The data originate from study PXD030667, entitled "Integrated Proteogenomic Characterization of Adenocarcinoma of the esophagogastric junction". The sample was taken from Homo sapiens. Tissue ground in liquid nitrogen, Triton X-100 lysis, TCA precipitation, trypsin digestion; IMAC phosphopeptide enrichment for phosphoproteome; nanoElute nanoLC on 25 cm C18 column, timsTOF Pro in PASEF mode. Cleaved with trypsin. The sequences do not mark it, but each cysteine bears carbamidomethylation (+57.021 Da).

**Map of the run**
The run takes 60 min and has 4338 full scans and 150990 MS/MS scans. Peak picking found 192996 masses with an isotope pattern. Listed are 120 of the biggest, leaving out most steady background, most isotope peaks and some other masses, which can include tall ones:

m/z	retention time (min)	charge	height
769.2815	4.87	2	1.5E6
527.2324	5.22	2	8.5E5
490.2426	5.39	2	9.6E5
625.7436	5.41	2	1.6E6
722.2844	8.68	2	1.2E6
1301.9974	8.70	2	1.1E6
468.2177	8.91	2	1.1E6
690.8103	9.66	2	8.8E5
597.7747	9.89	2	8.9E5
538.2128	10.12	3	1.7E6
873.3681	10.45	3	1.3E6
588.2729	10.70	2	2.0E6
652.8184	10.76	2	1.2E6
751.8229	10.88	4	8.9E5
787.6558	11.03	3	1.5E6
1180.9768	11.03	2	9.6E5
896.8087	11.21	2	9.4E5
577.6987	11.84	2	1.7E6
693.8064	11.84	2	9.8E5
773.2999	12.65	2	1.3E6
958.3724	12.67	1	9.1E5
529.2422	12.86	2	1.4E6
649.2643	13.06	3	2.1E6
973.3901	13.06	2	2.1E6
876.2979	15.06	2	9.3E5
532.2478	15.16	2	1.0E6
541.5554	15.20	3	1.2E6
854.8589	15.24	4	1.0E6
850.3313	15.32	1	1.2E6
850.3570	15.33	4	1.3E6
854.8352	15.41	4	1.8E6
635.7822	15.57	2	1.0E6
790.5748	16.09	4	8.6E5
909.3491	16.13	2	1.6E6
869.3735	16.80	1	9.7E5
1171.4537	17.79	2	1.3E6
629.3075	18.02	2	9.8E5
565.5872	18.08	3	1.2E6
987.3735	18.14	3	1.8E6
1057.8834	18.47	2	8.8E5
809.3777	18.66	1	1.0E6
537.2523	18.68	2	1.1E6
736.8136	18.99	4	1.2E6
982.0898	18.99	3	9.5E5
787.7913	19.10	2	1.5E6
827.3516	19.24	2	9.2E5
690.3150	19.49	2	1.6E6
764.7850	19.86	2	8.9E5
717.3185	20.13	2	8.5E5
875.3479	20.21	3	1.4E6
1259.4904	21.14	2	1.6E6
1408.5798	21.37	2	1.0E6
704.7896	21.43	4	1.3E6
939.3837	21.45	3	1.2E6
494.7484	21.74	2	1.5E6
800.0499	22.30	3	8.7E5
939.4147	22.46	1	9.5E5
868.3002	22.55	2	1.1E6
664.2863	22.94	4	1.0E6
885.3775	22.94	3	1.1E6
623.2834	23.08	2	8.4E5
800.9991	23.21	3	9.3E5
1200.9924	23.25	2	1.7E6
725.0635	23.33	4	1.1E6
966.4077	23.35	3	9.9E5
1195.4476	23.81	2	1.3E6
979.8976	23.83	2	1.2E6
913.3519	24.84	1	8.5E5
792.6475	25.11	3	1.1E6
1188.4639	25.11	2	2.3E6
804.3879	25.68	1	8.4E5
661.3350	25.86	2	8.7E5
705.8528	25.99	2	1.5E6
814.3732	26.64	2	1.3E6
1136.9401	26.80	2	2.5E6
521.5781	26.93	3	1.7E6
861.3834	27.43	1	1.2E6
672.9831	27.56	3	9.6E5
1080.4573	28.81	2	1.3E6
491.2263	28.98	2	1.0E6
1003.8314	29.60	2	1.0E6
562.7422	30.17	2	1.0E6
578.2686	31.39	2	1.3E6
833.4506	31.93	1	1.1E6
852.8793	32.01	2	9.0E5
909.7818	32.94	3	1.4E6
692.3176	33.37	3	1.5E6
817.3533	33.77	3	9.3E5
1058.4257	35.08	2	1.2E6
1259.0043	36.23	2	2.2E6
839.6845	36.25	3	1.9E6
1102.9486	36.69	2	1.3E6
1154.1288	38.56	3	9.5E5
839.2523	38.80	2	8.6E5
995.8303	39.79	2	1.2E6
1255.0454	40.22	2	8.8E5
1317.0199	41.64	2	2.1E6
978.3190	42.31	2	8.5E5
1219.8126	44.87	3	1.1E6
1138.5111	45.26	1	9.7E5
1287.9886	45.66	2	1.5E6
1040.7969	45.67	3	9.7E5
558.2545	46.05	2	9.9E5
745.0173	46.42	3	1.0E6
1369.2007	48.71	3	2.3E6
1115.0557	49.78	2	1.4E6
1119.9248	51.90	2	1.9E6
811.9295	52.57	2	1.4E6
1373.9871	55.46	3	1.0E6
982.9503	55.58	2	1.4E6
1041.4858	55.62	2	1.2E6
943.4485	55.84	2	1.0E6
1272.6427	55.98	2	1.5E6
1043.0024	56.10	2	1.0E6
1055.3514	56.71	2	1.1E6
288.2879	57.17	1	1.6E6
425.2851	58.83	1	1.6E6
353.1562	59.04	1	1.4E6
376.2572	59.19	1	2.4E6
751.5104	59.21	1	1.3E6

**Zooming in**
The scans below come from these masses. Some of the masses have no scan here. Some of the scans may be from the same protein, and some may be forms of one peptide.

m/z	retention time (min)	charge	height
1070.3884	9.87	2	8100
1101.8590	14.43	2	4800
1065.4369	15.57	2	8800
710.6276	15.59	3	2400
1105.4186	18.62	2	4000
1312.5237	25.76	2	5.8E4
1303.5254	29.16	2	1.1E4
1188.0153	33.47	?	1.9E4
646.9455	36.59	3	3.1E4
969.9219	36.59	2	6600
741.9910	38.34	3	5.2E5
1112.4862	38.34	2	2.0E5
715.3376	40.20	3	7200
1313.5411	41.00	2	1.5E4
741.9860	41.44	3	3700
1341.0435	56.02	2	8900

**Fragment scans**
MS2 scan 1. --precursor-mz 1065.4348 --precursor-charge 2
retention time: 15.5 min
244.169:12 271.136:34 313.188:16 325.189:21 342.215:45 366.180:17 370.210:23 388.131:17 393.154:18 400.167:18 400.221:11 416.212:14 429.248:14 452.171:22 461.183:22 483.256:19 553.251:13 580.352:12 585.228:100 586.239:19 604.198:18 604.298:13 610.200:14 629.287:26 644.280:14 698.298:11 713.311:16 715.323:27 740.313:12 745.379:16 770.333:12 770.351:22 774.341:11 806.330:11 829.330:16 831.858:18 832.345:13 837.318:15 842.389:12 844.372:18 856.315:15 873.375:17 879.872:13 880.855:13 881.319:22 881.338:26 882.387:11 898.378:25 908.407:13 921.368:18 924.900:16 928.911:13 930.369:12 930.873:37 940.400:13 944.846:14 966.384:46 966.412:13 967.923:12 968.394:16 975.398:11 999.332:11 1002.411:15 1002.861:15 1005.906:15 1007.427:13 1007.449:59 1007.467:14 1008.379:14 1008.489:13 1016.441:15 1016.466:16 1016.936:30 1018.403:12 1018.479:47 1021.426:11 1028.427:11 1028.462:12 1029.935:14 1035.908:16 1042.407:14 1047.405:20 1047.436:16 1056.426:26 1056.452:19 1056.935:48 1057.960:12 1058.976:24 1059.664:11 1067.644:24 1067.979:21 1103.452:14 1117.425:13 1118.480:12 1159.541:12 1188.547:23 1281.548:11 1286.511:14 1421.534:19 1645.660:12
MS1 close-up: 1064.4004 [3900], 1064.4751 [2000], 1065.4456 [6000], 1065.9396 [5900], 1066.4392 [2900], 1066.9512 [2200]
Matched peaks: y2 (244.169), b3 (271.136), y3-H3PO4 (313.188), a4 (342.215), b4 (370.210), y3-H2O (393.154), y4-H3PO4 (400.221), y5 (585.228), b7-NH3 (698.298), y6 (713.311), b7 (715.323), y7 (770.351), y15-H3PO4^2+ (831.858), y14^2+ (837.318), b8 (844.372), y15^2+ (880.855), y16-H2O^2+ (921.368), y16^2+ (930.369), prec-H3PO4^2+ (1016.441), prec-H3PO4^2+ M+1 (1016.936), y18-NH3^2+ (1021.426), y9 (1028.427), y18^2+ (1029.935), prec-H2O^2+ (1056.426), prec-NH3^2+ (1056.935), y11-H3PO4 (1188.547), y11 (1286.511)
Likeliest peptide: AQAVSEEEEEEEGKSSS(ph)PK
Confidence in the match: 0.85
Not ruled out: AQAVSEEEEEEEGKSS(ph)SPK, 0.10
Localization is not certain.
From: ATP-dependent RNA helicase DDX24 (DDX24, Q9GZR7)

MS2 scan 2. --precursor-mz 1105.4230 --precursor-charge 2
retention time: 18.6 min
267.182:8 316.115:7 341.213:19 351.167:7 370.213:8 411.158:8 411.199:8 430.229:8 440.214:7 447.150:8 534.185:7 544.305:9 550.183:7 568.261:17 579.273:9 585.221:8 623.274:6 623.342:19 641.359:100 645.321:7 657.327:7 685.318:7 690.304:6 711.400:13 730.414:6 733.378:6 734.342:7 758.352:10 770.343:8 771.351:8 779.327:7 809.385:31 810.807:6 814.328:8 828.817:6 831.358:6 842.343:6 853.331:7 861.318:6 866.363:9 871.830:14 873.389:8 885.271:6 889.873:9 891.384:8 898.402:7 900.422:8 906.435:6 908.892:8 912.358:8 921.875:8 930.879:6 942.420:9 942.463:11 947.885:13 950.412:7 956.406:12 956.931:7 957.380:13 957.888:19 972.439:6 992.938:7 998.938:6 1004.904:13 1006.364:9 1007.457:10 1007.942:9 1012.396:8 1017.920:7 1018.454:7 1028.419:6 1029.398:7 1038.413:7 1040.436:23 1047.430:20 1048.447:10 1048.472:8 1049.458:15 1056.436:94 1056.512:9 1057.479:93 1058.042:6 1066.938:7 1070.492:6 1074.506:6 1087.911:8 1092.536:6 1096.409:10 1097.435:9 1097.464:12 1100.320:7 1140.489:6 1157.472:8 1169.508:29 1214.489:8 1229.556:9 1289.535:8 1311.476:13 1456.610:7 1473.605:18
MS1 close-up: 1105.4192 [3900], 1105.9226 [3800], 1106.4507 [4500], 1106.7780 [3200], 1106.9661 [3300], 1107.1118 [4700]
Against scan 1, the neutral mass is about 79.98 Da heavier. The peaks in common include that scan's b4, y5, y7 and y9.
Matched peaks: b4 (370.213), y3 (411.158), y5 (585.221), y7 (770.343), y14-NH3^2+ (828.817), y15-H3PO4^2+ (871.830), y9 (1028.419), prec-H3PO4^2+ (1056.436), prec-H2O^2+ (1096.409), y10 (1157.472), b11 (1311.476)
Likeliest peptide: AQAVS(ph)EEEEEEEGKSSS(ph)PK
Confidence in the match: 0.60
Not ruled out: AQAVS(ph)EEEEEEEGKSS(ph)SPK, 0.15; AQAVS(ph)EEEEEEEGKS(ph)SSPK, 0.15
Localization is not certain.
From: ATP-dependent RNA helicase DDX24 (DDX24, Q9GZR7)

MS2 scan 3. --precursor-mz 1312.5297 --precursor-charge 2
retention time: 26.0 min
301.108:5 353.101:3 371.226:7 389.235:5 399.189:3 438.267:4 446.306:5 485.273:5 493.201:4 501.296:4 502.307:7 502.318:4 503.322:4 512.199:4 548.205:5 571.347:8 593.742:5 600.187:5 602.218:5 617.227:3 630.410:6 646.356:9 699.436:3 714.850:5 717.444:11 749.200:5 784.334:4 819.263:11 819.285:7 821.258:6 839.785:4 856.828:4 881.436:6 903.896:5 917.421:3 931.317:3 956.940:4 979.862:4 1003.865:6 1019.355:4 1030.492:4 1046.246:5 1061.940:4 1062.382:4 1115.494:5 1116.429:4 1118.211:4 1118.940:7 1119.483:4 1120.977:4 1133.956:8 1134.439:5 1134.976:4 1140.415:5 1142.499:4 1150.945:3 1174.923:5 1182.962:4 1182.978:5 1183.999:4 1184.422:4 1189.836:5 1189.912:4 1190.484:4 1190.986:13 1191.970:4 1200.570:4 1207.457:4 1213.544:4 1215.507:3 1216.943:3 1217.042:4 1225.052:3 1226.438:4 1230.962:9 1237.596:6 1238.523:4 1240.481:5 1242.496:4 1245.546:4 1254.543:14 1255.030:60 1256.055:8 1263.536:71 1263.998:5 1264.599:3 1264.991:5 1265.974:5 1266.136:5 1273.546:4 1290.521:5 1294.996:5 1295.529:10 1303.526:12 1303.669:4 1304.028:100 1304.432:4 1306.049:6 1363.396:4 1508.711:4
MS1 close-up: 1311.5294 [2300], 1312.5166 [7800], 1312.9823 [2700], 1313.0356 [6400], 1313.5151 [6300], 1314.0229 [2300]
Matched peaks: b3 (301.108), y3-H2O (371.226), y3 (389.235), y4 (502.318), y5 (630.410), y6-H2O (699.436), y6 (717.444), b20-H3PO4^2+ (1133.956), b21-H3PO4^2+ (1190.484), y20^2+ (1190.986), b11-H3PO4 (1207.457), b21-NH3^2+ (1230.962), prec-H3PO4^2+ (1263.536), prec-H2O^2+ (1303.526)
Likeliest peptide: QN(deam)GS(ph)NDSDRYSDNEEDSKIELK
Confidence in the match: 0.60
Not ruled out: Q(deam)NGS(ph)NDSDRYSDNEEDSKIELK, 0.10
From: Lamina-associated polypeptide 2, isoforms beta/gamma (TMPO, P42167), if the peptide is right

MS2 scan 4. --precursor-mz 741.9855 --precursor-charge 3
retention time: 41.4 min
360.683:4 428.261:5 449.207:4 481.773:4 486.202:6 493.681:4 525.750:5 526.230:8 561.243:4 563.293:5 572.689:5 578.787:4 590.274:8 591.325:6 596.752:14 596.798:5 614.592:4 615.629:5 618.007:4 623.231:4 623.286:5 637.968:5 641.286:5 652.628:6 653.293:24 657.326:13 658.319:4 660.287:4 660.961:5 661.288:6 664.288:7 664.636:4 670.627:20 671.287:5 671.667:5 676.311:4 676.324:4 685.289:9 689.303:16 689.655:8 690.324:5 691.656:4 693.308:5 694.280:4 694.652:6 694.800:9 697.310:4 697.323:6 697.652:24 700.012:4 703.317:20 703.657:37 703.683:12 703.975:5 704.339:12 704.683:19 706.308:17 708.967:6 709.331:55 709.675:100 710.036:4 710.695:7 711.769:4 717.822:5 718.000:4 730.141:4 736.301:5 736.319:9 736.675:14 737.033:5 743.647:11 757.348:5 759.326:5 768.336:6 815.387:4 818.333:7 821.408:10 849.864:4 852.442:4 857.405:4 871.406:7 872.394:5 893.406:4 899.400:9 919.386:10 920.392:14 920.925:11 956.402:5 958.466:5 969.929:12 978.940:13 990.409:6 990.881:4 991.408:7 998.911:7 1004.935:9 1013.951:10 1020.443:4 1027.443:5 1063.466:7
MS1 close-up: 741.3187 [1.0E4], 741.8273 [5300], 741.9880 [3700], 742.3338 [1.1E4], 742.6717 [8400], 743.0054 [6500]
Matched peaks: y6-H3PO4^2+ (360.683), y4-H3PO4 (428.261), y4 (526.230), y9^2+ (590.274), y5-H3PO4 (591.325), b11^2+ (596.752), b12^2+ (653.293), y5-H2O (671.287), y17^3+ (685.289), y5 (689.303), b13-H2O^2+ (694.800), y18^3+ (708.967), prec-H3PO4^3+ (709.331), prec-NH3^3+ (736.319), b14-H2O^2+ (759.326), b14^2+ (768.336), y6 (818.333), y7-H3PO4 (821.408), b15^2+ (849.864), y15-H3PO4^2+ (872.394), b16^2+ (899.400), y7 (919.386), y16-H3PO4^2+ (920.925), y16^2+ (969.929), y18-H3PO4^2+ (1013.951), y17^2+ (1027.443)
Likeliest peptide: VADPDHDHTGFLTEYVAT(ph)R
Confidence in the match: 0.99
Not ruled out: none close
From: Mitogen-activated protein kinase 1 (MAPK1, P28482)

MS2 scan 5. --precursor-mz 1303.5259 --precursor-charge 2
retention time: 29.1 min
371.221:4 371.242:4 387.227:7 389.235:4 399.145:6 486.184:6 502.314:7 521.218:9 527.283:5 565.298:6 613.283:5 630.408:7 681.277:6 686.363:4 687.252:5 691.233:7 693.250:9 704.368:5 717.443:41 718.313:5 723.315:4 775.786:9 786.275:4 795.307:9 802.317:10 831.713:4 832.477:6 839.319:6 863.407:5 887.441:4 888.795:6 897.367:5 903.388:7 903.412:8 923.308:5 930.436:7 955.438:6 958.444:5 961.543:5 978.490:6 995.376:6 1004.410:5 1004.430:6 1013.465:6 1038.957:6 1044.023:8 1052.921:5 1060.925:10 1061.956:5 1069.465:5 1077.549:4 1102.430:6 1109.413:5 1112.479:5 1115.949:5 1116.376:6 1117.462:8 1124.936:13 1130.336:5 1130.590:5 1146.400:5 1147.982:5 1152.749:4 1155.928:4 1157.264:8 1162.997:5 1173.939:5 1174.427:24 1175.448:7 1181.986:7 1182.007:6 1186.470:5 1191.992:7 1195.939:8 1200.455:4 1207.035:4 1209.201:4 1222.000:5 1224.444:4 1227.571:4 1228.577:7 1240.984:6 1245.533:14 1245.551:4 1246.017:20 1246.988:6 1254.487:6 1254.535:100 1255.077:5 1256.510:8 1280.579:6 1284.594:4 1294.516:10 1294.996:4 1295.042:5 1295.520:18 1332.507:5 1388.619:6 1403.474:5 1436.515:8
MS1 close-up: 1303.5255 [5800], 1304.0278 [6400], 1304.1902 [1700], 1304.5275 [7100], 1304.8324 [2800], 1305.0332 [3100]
Matched peaks: y3-H2O (371.221), y3 (389.235), y4 (502.314), y5 (630.408), y6 (717.443), y7 (832.477), y14^2+ (863.407), y16-H3PO4^2+ (955.438), y16^2+ (1004.430), y17-H2O^2+ (1052.921), y17^2+ (1061.956), b10-H3PO4 (1102.430), b19^2+ (1109.413), b20-H3PO4^2+ (1124.936), b20^2+ (1173.939), y20-H2O^2+ (1181.986), prec-H3PO4^2+ (1254.535), prec-H2O^2+ (1294.516), prec-NH3^2+ (1294.996), y12-H2O (1388.619)
Likeliest peptide: (pyro)-QNGSNDS(ph)DRYSDNEEDSKIELK
Confidence in the match: 0.55
Not ruled out: (pyro)-QNGSNDSDRYS(ph)DNEEDSKIELK, 0.30
Localization is not certain.
From: Lamina-associated polypeptide 2, isoforms beta/gamma (TMPO, P42167)

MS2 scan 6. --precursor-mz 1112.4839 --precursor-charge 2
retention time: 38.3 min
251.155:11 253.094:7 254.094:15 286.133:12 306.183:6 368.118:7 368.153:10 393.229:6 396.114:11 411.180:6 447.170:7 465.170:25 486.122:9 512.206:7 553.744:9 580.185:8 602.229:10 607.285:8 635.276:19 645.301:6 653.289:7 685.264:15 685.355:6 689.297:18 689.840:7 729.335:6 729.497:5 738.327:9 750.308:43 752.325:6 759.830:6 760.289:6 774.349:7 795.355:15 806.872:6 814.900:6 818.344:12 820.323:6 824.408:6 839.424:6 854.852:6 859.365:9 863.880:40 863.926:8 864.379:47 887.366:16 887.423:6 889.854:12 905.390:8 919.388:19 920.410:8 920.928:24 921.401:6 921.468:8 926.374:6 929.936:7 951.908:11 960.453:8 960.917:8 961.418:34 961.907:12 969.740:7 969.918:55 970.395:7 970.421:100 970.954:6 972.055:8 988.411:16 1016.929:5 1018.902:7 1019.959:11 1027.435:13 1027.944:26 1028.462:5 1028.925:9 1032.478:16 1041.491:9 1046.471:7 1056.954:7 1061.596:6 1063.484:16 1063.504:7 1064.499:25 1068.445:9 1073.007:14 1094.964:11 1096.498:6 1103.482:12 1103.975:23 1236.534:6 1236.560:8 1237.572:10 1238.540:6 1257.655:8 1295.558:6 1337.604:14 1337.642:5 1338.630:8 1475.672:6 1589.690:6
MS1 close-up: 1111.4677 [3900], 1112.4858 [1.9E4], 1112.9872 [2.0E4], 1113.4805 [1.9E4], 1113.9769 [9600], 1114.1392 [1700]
Same neutral mass as scan 4, in a different charge state, but 3 min earlier. A modification may sit on another residue here, which would move the fragments between the two sites. Recurring here: scan 4's b12^2+, y5, y6, y7, y16^2+ and y17^2+.
Matched peaks: int DHD (368.118), int DPDH (465.170), int PDHDH (602.229), a6 (607.285), b6 (635.276), b12^2+ (653.289), y5 (689.297), y12-NH3^2+ (729.335), b7 (750.308), y13^2+ (795.355), y6 (818.344), a8 (859.365), y14^2+ (863.880), y14^2+ M+1 (864.379), b8 (887.366), b15^2+ (889.854), y7 (919.388), y15^2+ (921.401), y16-H2O^2+ (960.917), y16-NH3^2+ (961.418), y16^2+ (969.918), b9-H2O (970.395), y16^2+ M+1 (970.421), b9 (988.411), y17^2+ (1027.435), y17^2+ M+1 (1027.944), y8 (1032.478), prec-H3PO4^2+ (1063.504), prec-H2O^2+ (1103.482), prec-NH3^2+ (1103.975), y10 (1236.560), y10 M+1 (1237.572), y11 (1337.604), y13 (1589.690)
Likeliest peptide: VADPDHDHTGFLTEY(ph)VATR
Confidence in the match: 0.99
Not ruled out: none close
From: Mitogen-activated protein kinase 1 (MAPK1, P28482)

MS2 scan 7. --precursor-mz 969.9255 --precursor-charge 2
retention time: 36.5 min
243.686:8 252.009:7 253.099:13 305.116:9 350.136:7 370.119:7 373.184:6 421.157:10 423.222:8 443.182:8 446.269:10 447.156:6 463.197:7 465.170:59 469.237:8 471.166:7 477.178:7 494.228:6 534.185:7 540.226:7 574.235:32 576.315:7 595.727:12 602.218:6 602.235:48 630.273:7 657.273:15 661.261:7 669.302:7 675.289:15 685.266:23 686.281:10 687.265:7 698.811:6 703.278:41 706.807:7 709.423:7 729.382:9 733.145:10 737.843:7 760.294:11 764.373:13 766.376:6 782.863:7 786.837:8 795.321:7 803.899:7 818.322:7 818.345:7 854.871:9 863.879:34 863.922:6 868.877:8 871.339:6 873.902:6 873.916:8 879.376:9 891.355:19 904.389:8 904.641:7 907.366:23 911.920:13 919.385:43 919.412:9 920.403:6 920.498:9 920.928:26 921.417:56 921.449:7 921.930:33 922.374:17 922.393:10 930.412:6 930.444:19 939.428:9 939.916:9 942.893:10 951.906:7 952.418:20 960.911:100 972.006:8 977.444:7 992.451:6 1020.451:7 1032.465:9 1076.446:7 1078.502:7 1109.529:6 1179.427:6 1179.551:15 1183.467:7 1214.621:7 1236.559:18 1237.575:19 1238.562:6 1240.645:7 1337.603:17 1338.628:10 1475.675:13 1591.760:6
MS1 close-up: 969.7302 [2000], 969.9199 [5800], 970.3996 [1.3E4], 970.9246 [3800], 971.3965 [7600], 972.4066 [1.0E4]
Relative to scan 6, the neutral mass is about 285.12 Da lighter. The peaks in common include that scan's y6, y7, y8, y10, y11 and y14^2+. Moved by the same mass: that scan's b8 to 602.235 (b5 here), b9 to 703.278 (b6 here).
Matched peaks: y4 (446.269), b4-H2O (447.156), b4 (465.170), a5 (574.235), b5 (602.235), y11^2+ (669.302), b6-H2O (685.266), b6 (703.278), y12^2+ (737.843), b7 (760.294), y13-NH3^2+ (786.837), y6 (818.345), y14-H2O^2+ (854.871), y14^2+ (863.879), a8 (879.376), b8 (907.366), y7 (919.385), prec-H3PO4^2+ (920.928), prec-H2O^2+ (960.911), a9 (992.451), b9 (1020.451), y8 (1032.465), y9 (1179.551), y10 (1236.559), y11 (1337.603)
Likeliest peptide: PDHDHTGFLTEY(ph)VATR
Confidence in the match: 0.99
Not ruled out: none close
From: Mitogen-activated protein kinase 1 (MAPK1, P28482)

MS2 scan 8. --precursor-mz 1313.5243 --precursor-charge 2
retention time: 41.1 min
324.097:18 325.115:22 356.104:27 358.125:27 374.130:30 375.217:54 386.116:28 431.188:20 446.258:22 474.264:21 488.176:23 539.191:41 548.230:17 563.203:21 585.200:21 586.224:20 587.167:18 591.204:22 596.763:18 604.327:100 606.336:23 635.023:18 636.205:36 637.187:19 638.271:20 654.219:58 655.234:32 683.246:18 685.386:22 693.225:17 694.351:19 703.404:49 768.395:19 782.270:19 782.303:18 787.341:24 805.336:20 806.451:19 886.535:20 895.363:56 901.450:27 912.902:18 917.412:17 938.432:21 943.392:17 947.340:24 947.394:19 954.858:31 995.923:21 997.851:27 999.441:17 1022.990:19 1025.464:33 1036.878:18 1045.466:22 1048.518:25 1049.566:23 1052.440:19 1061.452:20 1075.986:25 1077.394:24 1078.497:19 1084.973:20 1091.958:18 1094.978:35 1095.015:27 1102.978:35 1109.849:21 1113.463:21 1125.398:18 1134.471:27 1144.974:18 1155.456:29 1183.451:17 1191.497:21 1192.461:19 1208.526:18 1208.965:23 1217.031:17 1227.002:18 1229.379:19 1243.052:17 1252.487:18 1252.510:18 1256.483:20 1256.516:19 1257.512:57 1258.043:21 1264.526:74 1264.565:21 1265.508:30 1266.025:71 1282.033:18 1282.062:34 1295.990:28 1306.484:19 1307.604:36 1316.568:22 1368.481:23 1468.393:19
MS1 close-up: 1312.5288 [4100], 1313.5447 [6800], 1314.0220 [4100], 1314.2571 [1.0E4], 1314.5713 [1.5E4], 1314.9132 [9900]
Matched peaks: b2 (324.097), y3 (375.217), y4 (446.258), b4 (539.191), y6 (604.327), b5-H2O (636.205), b5-NH3 (637.187), b5 (654.219), y7-H2O (685.386), y7 (703.404), b6 (782.270), b7 (895.363), y9-H3PO4 (901.450), y9 (999.441), y20-H3PO4^2+ (1102.978), y11 (1257.512), prec-H3PO4^2+ (1264.526)
Likeliest peptide: YCSQDQLTDEEEEDT(ph)VSAADLK
Confidence in the match: 0.60
Not ruled out: YCSQDQLT(ph)DEEEEDTVSAADLK, 0.30; YCSQDQLTDEEEEDTVS(ph)AADLK, 0.05
Localization is not certain.
From: Oxysterol-binding protein-related protein 1 (OSBPL1A, Q9BXW6)

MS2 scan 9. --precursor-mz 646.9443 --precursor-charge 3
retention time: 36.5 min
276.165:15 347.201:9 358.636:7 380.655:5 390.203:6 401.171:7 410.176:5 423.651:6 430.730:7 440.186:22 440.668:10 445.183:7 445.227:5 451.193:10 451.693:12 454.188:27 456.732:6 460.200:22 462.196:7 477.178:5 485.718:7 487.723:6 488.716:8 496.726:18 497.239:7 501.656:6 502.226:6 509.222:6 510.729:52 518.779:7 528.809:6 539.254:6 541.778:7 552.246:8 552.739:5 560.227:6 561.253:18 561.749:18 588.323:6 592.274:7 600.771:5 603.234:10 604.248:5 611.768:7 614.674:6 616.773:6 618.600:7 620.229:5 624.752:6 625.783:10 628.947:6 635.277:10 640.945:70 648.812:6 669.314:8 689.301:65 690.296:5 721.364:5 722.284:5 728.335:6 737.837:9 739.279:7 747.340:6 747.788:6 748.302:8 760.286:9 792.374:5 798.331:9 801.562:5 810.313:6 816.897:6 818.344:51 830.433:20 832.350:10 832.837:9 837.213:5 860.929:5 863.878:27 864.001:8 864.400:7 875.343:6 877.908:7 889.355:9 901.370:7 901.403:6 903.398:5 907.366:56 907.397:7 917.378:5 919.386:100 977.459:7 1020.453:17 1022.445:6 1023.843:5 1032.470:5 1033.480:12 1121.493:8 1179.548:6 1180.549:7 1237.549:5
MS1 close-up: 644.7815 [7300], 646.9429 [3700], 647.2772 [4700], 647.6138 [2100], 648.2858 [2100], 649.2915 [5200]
Same neutral mass as scan 7, in a different charge state and at about the same time. Recurring here: scan 7's b9, y6, y7, y8, y9, y11^2+, y12^2+ and y14^2+.
Matched peaks: y2 (276.165), y3 (347.201), b7^2+ (380.655), b8-H2O^2+ (445.183), y7-H2O^2+ (451.193), y7-NH3^2+ (451.693), b8^2+ (454.188), y7^2+ (460.200), b9^2+ (510.729), b10-H2O^2+ (552.246), b10^2+ (561.253), b10^2+ M+1 (561.749), b11-H2O^2+ (616.773), b11^2+ (625.783), prec-H2O^3+ (640.945), y11^2+ (669.314), y5 (689.301), y12^2+ (737.837), b7 (760.286), y6 (818.344), b14^2+ (832.350), y14^2+ (863.878), b8-H2O (889.355), y7-H2O (901.370), b8 (907.366), y7 (919.386), b9 (1020.453), y8 (1032.470), b10 (1121.493), y9 (1179.548), y9 M+1 (1180.549)
Likeliest peptide: PDHDHTGFLTEY(ph)VATR
Confidence in the match: 0.99
Not ruled out: none close
From: Mitogen-activated protein kinase 1 (MAPK1, P28482)

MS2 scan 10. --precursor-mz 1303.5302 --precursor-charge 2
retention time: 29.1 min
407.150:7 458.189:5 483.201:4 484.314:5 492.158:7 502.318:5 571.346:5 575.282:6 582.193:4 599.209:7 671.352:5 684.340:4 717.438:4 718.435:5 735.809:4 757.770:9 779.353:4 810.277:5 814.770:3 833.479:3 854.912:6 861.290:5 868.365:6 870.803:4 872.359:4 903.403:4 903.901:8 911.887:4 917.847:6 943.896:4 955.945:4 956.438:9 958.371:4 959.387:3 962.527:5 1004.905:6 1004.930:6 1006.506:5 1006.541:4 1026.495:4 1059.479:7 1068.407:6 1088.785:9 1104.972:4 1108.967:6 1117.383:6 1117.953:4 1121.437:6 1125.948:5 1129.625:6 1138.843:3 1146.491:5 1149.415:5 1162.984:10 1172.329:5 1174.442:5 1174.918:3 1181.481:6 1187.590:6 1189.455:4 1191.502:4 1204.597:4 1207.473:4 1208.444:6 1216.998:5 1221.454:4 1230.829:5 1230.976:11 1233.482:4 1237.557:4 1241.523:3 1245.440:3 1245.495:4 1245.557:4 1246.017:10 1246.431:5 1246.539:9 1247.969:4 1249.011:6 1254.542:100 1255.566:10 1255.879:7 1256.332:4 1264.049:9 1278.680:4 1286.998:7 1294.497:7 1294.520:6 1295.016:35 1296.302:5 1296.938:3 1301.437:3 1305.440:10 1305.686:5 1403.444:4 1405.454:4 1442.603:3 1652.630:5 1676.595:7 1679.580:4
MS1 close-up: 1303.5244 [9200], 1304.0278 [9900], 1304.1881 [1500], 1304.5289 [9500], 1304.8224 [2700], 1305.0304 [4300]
Matched peaks: y4-H2O (484.314), y4 (502.318), b6 (599.209), y6 (717.438), b14-NH3^2+ (814.770), y14^2+ (903.403), y14^2+ M+1 (903.901), b21-H3PO4^2+ (1181.481), y10-NH3 (1187.590), b11-H3PO4 (1189.455), y10 (1204.597), b21-H2O^2+ (1221.454), prec-H3PO4^2+ (1254.542), prec-H2O^2+ (1294.520), prec-NH3^2+ (1295.016), b15-H3PO4 (1676.595)
Likeliest peptide: (pyro)-QNGSNDSDRYS(ph)DNEEDSKIELK
Confidence in the match: 0.75
Not ruled out: (pyro)-QNGSNDS(ph)DRYSDNEEDSKIELK, 0.10
Localization is not certain.
From: Lamina-associated polypeptide 2, isoforms beta/gamma (TMPO, P42167)

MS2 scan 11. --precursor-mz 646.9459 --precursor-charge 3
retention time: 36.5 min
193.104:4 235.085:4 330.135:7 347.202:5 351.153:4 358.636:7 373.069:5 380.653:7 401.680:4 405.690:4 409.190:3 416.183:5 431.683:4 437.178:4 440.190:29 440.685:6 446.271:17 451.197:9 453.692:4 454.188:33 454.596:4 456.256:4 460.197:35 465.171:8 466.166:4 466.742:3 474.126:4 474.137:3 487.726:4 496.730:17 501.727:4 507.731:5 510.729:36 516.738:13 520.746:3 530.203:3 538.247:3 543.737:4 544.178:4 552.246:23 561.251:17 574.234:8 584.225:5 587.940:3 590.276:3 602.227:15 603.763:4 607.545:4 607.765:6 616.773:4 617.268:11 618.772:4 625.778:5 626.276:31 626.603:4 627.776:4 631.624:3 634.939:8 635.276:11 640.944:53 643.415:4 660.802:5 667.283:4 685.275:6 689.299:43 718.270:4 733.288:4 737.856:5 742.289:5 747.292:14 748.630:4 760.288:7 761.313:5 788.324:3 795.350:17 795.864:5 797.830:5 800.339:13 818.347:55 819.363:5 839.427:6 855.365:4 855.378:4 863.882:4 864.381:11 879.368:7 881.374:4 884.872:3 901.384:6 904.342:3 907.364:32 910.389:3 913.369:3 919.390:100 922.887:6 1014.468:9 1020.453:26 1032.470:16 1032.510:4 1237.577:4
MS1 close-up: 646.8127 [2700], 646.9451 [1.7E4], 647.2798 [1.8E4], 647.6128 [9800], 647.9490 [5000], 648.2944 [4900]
The same precursor as scan 9 and at about the same time. The peaks in common include that scan's b11^2+, y3, y5, y6, y7, y7^2+, y8 and y14^2+.
Matched peaks: y3 (347.202), b7^2+ (380.653), a4 (437.178), y4 (446.271), y7-H2O^2+ (451.197), b8^2+ (454.188), y7^2+ (460.197), b4 (465.171), int TEY(ph) (474.126), b9-H2O^2+ (501.727), y8-H2O^2+ (507.731), b9^2+ (510.729), y8^2+ (516.738), b10-H2O^2+ (552.246), b10^2+ (561.251), a5 (574.234), b5-H2O (584.225), y9^2+ (590.276), b5 (602.227), b11-H2O^2+ (616.773), b11^2+ (625.778), prec-H2O^3+ (640.944), y11-NH3^2+ (660.802), b6-H2O (685.275), y5 (689.299), b7-H2O (742.289), b12^2+ (747.292), b7 (760.288), y13^2+ (795.350), y6-H2O (800.339), y6 (818.347), y14-NH3^2+ (855.365), y14^2+ (863.882), a8 (879.368), y7-H2O (901.384), b8 (907.364), y7 (919.390), y8-H2O (1014.468), b9 (1020.453), y8 (1032.470)
Likeliest peptide: PDHDHTGFLTEY(ph)VATR
Confidence in the match: 0.99
Not ruled out: none close
From: Mitogen-activated protein kinase 1 (MAPK1, P28482)

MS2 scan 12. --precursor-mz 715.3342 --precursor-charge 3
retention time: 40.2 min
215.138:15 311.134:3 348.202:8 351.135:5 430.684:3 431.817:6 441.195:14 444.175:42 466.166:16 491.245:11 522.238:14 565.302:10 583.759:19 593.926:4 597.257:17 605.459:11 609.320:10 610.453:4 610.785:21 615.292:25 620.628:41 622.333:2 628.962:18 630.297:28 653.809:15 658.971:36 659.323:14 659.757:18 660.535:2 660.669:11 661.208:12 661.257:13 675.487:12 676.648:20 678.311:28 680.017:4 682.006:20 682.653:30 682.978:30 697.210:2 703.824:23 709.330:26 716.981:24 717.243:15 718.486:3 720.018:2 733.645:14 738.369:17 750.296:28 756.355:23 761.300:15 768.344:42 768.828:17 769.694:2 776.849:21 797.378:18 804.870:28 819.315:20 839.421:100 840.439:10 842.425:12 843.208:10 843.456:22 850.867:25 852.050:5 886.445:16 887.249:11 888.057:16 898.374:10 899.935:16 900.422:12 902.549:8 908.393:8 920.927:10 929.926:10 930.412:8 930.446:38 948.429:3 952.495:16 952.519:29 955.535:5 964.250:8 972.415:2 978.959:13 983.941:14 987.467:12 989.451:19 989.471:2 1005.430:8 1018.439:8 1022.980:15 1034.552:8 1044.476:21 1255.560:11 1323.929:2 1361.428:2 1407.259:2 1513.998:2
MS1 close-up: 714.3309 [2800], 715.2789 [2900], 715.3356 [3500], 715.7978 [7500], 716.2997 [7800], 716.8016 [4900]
Relative to scan 4, this peptide measures about 79.95 Da lighter. Recurring here: that scan's b14^2+. Shifted by that mass, divided by the ion's charge: that scan's y6 to 738.369, y7 to 839.421, y17^2+ to 987.467.
Matched peaks: b13^2+ (703.824), prec-H2O^3+ (709.330), y6 (738.369), b7 (750.296), b14^2+ (768.344), y7 (839.421), y16-H2O^2+ (920.927), y16^2+ (929.926), y8 (952.519), y17-NH3^2+ (978.959), y17^2+ (987.467), y18^2+ (1022.980)
Likeliest peptide: VADPDHDHTGFLTEYVATR
Confidence in the match: 0.90
Not ruled out: none close
From: Mitogen-activated protein kinase 1 (MAPK1, P28482)

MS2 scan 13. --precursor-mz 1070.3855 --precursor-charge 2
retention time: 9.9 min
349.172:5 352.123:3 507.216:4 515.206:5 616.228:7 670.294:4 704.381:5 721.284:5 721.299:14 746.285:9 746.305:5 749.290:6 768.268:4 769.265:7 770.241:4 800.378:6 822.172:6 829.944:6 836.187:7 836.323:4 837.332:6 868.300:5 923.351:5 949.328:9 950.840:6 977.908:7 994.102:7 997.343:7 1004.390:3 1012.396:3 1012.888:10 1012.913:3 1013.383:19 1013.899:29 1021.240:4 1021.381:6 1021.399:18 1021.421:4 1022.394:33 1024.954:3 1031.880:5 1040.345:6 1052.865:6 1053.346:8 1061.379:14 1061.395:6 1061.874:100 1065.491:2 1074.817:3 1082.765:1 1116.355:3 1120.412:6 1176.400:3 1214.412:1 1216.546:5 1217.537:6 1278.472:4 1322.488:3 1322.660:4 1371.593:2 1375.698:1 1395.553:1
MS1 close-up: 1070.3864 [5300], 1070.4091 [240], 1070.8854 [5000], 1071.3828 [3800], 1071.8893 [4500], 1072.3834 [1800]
Matched peaks: y3 (349.172), b6 (616.228), y6 (721.299), y7 (836.323), y14-H2O^2+ (868.300), y16^2+ (949.328), b17^2+ (997.343), prec-H3PO4^2+ (1021.399), prec-H2O^2+ (1061.379), prec-NH3^2+ (1061.874), b10-NH3 (1120.412), y10 (1322.488)
Likeliest peptide: QNGSNDSDRYS(ph)DNEEDSK
Confidence in the match: 0.60
Not ruled out: QNGSNDS(ph)DRYSDNEEDSK, 0.15; QNGSNDSDRY(ph)SDNEEDSK, 0.10; QNGS(ph)NDSDRYSDNEEDSK, 0.05
Localization is not certain.
From: Lamina-associated polypeptide 2, isoforms beta/gamma (TMPO, P42167)

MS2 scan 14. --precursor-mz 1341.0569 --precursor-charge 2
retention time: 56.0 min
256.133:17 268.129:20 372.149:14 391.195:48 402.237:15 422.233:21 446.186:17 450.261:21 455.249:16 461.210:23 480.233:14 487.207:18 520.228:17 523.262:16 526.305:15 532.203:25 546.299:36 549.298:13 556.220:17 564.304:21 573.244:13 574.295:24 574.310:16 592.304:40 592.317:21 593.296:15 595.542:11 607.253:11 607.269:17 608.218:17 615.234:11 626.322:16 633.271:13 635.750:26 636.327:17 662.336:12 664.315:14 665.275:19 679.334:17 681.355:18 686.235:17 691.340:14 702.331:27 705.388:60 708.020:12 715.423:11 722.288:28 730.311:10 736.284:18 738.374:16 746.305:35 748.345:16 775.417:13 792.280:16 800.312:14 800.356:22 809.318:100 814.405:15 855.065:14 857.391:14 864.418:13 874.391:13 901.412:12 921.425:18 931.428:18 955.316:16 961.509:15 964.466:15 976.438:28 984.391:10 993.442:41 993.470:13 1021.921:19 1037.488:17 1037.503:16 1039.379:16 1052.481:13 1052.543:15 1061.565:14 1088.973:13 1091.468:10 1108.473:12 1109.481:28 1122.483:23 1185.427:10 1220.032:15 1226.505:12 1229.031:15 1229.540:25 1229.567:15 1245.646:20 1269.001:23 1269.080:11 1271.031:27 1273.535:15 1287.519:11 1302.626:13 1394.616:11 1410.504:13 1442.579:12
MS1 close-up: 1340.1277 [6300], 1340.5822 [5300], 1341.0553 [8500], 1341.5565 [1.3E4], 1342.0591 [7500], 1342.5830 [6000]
Matched peaks: y3 (391.195), y4 (520.228), b7-H3PO4 (592.304), y5 (607.269), b8-H3PO4 (705.388), y6 (722.288), y7-NH3 (792.280), y7 (809.318), y9-NH3 (976.438), y9 (993.442), y10-NH3 (1091.468), y10 (1108.473), y22-H3PO4^2+ (1220.032), y22^2+ (1269.001)
Likeliest peptide: GSPPAS(ph)ILSEDEFYDALSDSESER
Confidence in the match: 0.40
Not ruled out: GSPPASILS(ph)EDEFYDALSDSESER, 0.35; GS(ph)PPASILSEDEFYDALSDSESER, 0.15
Localization is not certain.
From: Oxysterol-binding protein-related protein 1 (OSBPL1A, Q9BXW6)

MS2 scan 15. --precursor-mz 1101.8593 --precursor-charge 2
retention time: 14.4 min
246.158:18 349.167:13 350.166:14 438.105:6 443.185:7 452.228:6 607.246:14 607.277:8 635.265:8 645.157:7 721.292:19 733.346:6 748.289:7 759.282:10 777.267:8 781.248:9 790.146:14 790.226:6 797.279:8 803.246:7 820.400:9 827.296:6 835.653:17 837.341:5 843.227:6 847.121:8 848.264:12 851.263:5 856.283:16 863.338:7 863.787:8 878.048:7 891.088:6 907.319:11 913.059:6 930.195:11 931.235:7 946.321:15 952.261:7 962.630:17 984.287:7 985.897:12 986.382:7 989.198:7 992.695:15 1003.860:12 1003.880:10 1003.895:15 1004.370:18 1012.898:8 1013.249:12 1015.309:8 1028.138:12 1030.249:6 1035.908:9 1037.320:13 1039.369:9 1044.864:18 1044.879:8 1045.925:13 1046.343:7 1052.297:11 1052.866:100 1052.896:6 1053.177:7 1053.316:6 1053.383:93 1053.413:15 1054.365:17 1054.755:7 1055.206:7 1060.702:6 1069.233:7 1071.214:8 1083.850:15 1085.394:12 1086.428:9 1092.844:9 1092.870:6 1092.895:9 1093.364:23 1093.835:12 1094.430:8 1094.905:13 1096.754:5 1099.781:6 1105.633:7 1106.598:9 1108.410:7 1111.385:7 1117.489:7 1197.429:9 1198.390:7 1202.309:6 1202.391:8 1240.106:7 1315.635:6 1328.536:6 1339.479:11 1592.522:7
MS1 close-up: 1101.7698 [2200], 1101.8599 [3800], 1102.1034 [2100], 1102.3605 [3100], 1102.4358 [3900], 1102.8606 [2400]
Matched peaks: y3 (349.167), y5 (607.246), y6 (721.292), y13-H2O^2+ (851.263), b9 (1037.320), prec-H3PO4^2+ (1052.866), prec-H2O^2+ (1092.844)
Likeliest peptide: (pyro)-QNGSNDS(ph)DRYS(ph)DNEEDSK
Confidence in the match: 0.50
Not ruled out: (pyro)-QNGS(ph)NDSDRYS(ph)DNEEDSK, 0.15; (pyro)-QNGSNDS(ph)DRY(ph)SDNEEDSK, 0.10; (pyro)-QNGS(ph)NDSDRY(ph)SDNEEDSK, 0.10
Localization is not certain.
From: Lamina-associated polypeptide 2, isoforms beta/gamma (TMPO, P42167)

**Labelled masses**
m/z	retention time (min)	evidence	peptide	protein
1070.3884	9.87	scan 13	QNGSNDSDRYS(ph)DNEEDSK (site uncertain)	TMPO
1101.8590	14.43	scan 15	(pyro)-QNGSNDS(ph)DRYS(ph)DNEEDSK (site uncertain)	TMPO
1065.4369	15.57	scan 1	AQAVSEEEEEEEGKSSS(ph)PK (site uncertain)	DDX24
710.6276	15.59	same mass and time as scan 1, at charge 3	AQAVSEEEEEEEGKSSS(ph)PK (site uncertain)	DDX24
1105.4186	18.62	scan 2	AQAVS(ph)EEEEEEEGKSSS(ph)PK (site uncertain)	DDX24
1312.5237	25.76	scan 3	QN(deam)GS(ph)NDSDRYSDNEEDSKIELK (uncertain)	TMPO, if the peptide is right
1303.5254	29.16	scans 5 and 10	(pyro)-QNGSNDSDRYS(ph)DNEEDSKIELK (site uncertain)	TMPO
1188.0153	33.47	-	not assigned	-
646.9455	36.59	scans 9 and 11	PDHDHTGFLTEY(ph)VATR	MAPK1
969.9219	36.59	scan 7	PDHDHTGFLTEY(ph)VATR	MAPK1
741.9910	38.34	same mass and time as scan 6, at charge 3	VADPDHDHTGFLTEY(ph)VATR	MAPK1
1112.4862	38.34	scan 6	VADPDHDHTGFLTEY(ph)VATR	MAPK1
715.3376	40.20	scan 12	VADPDHDHTGFLTEYVATR	MAPK1
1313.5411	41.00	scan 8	YCSQDQLTDEEEEDT(ph)VSAADLK (site uncertain)	OSBPL1A
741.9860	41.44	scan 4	VADPDHDHTGFLTEYVAT(ph)R	MAPK1
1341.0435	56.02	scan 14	GSPPAS(ph)ILSEDEFYDALSDSESER (site uncertain)	OSBPL1A

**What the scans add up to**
- Scans 4, 6, 7, 9, 11 and 12: 2 peptides of Mitogen-activated protein kinase 1 (MAPK1, P28482). These scans cover residues 173-191 of its 360 residues.
- Scans 5, 10, 13 and 15: 2 peptides of Lamina-associated polypeptide 2, isoforms beta/gamma (TMPO, P42167). These scans cover residues 174-195 of its 454 residues. Scan 3 may belong here too.
- Scans 8 and 14: 2 peptides of Oxysterol-binding protein-related protein 1 (OSBPL1A, Q9BXW6). These scans cover residues 339-360 and 464-487 of its 950 residues.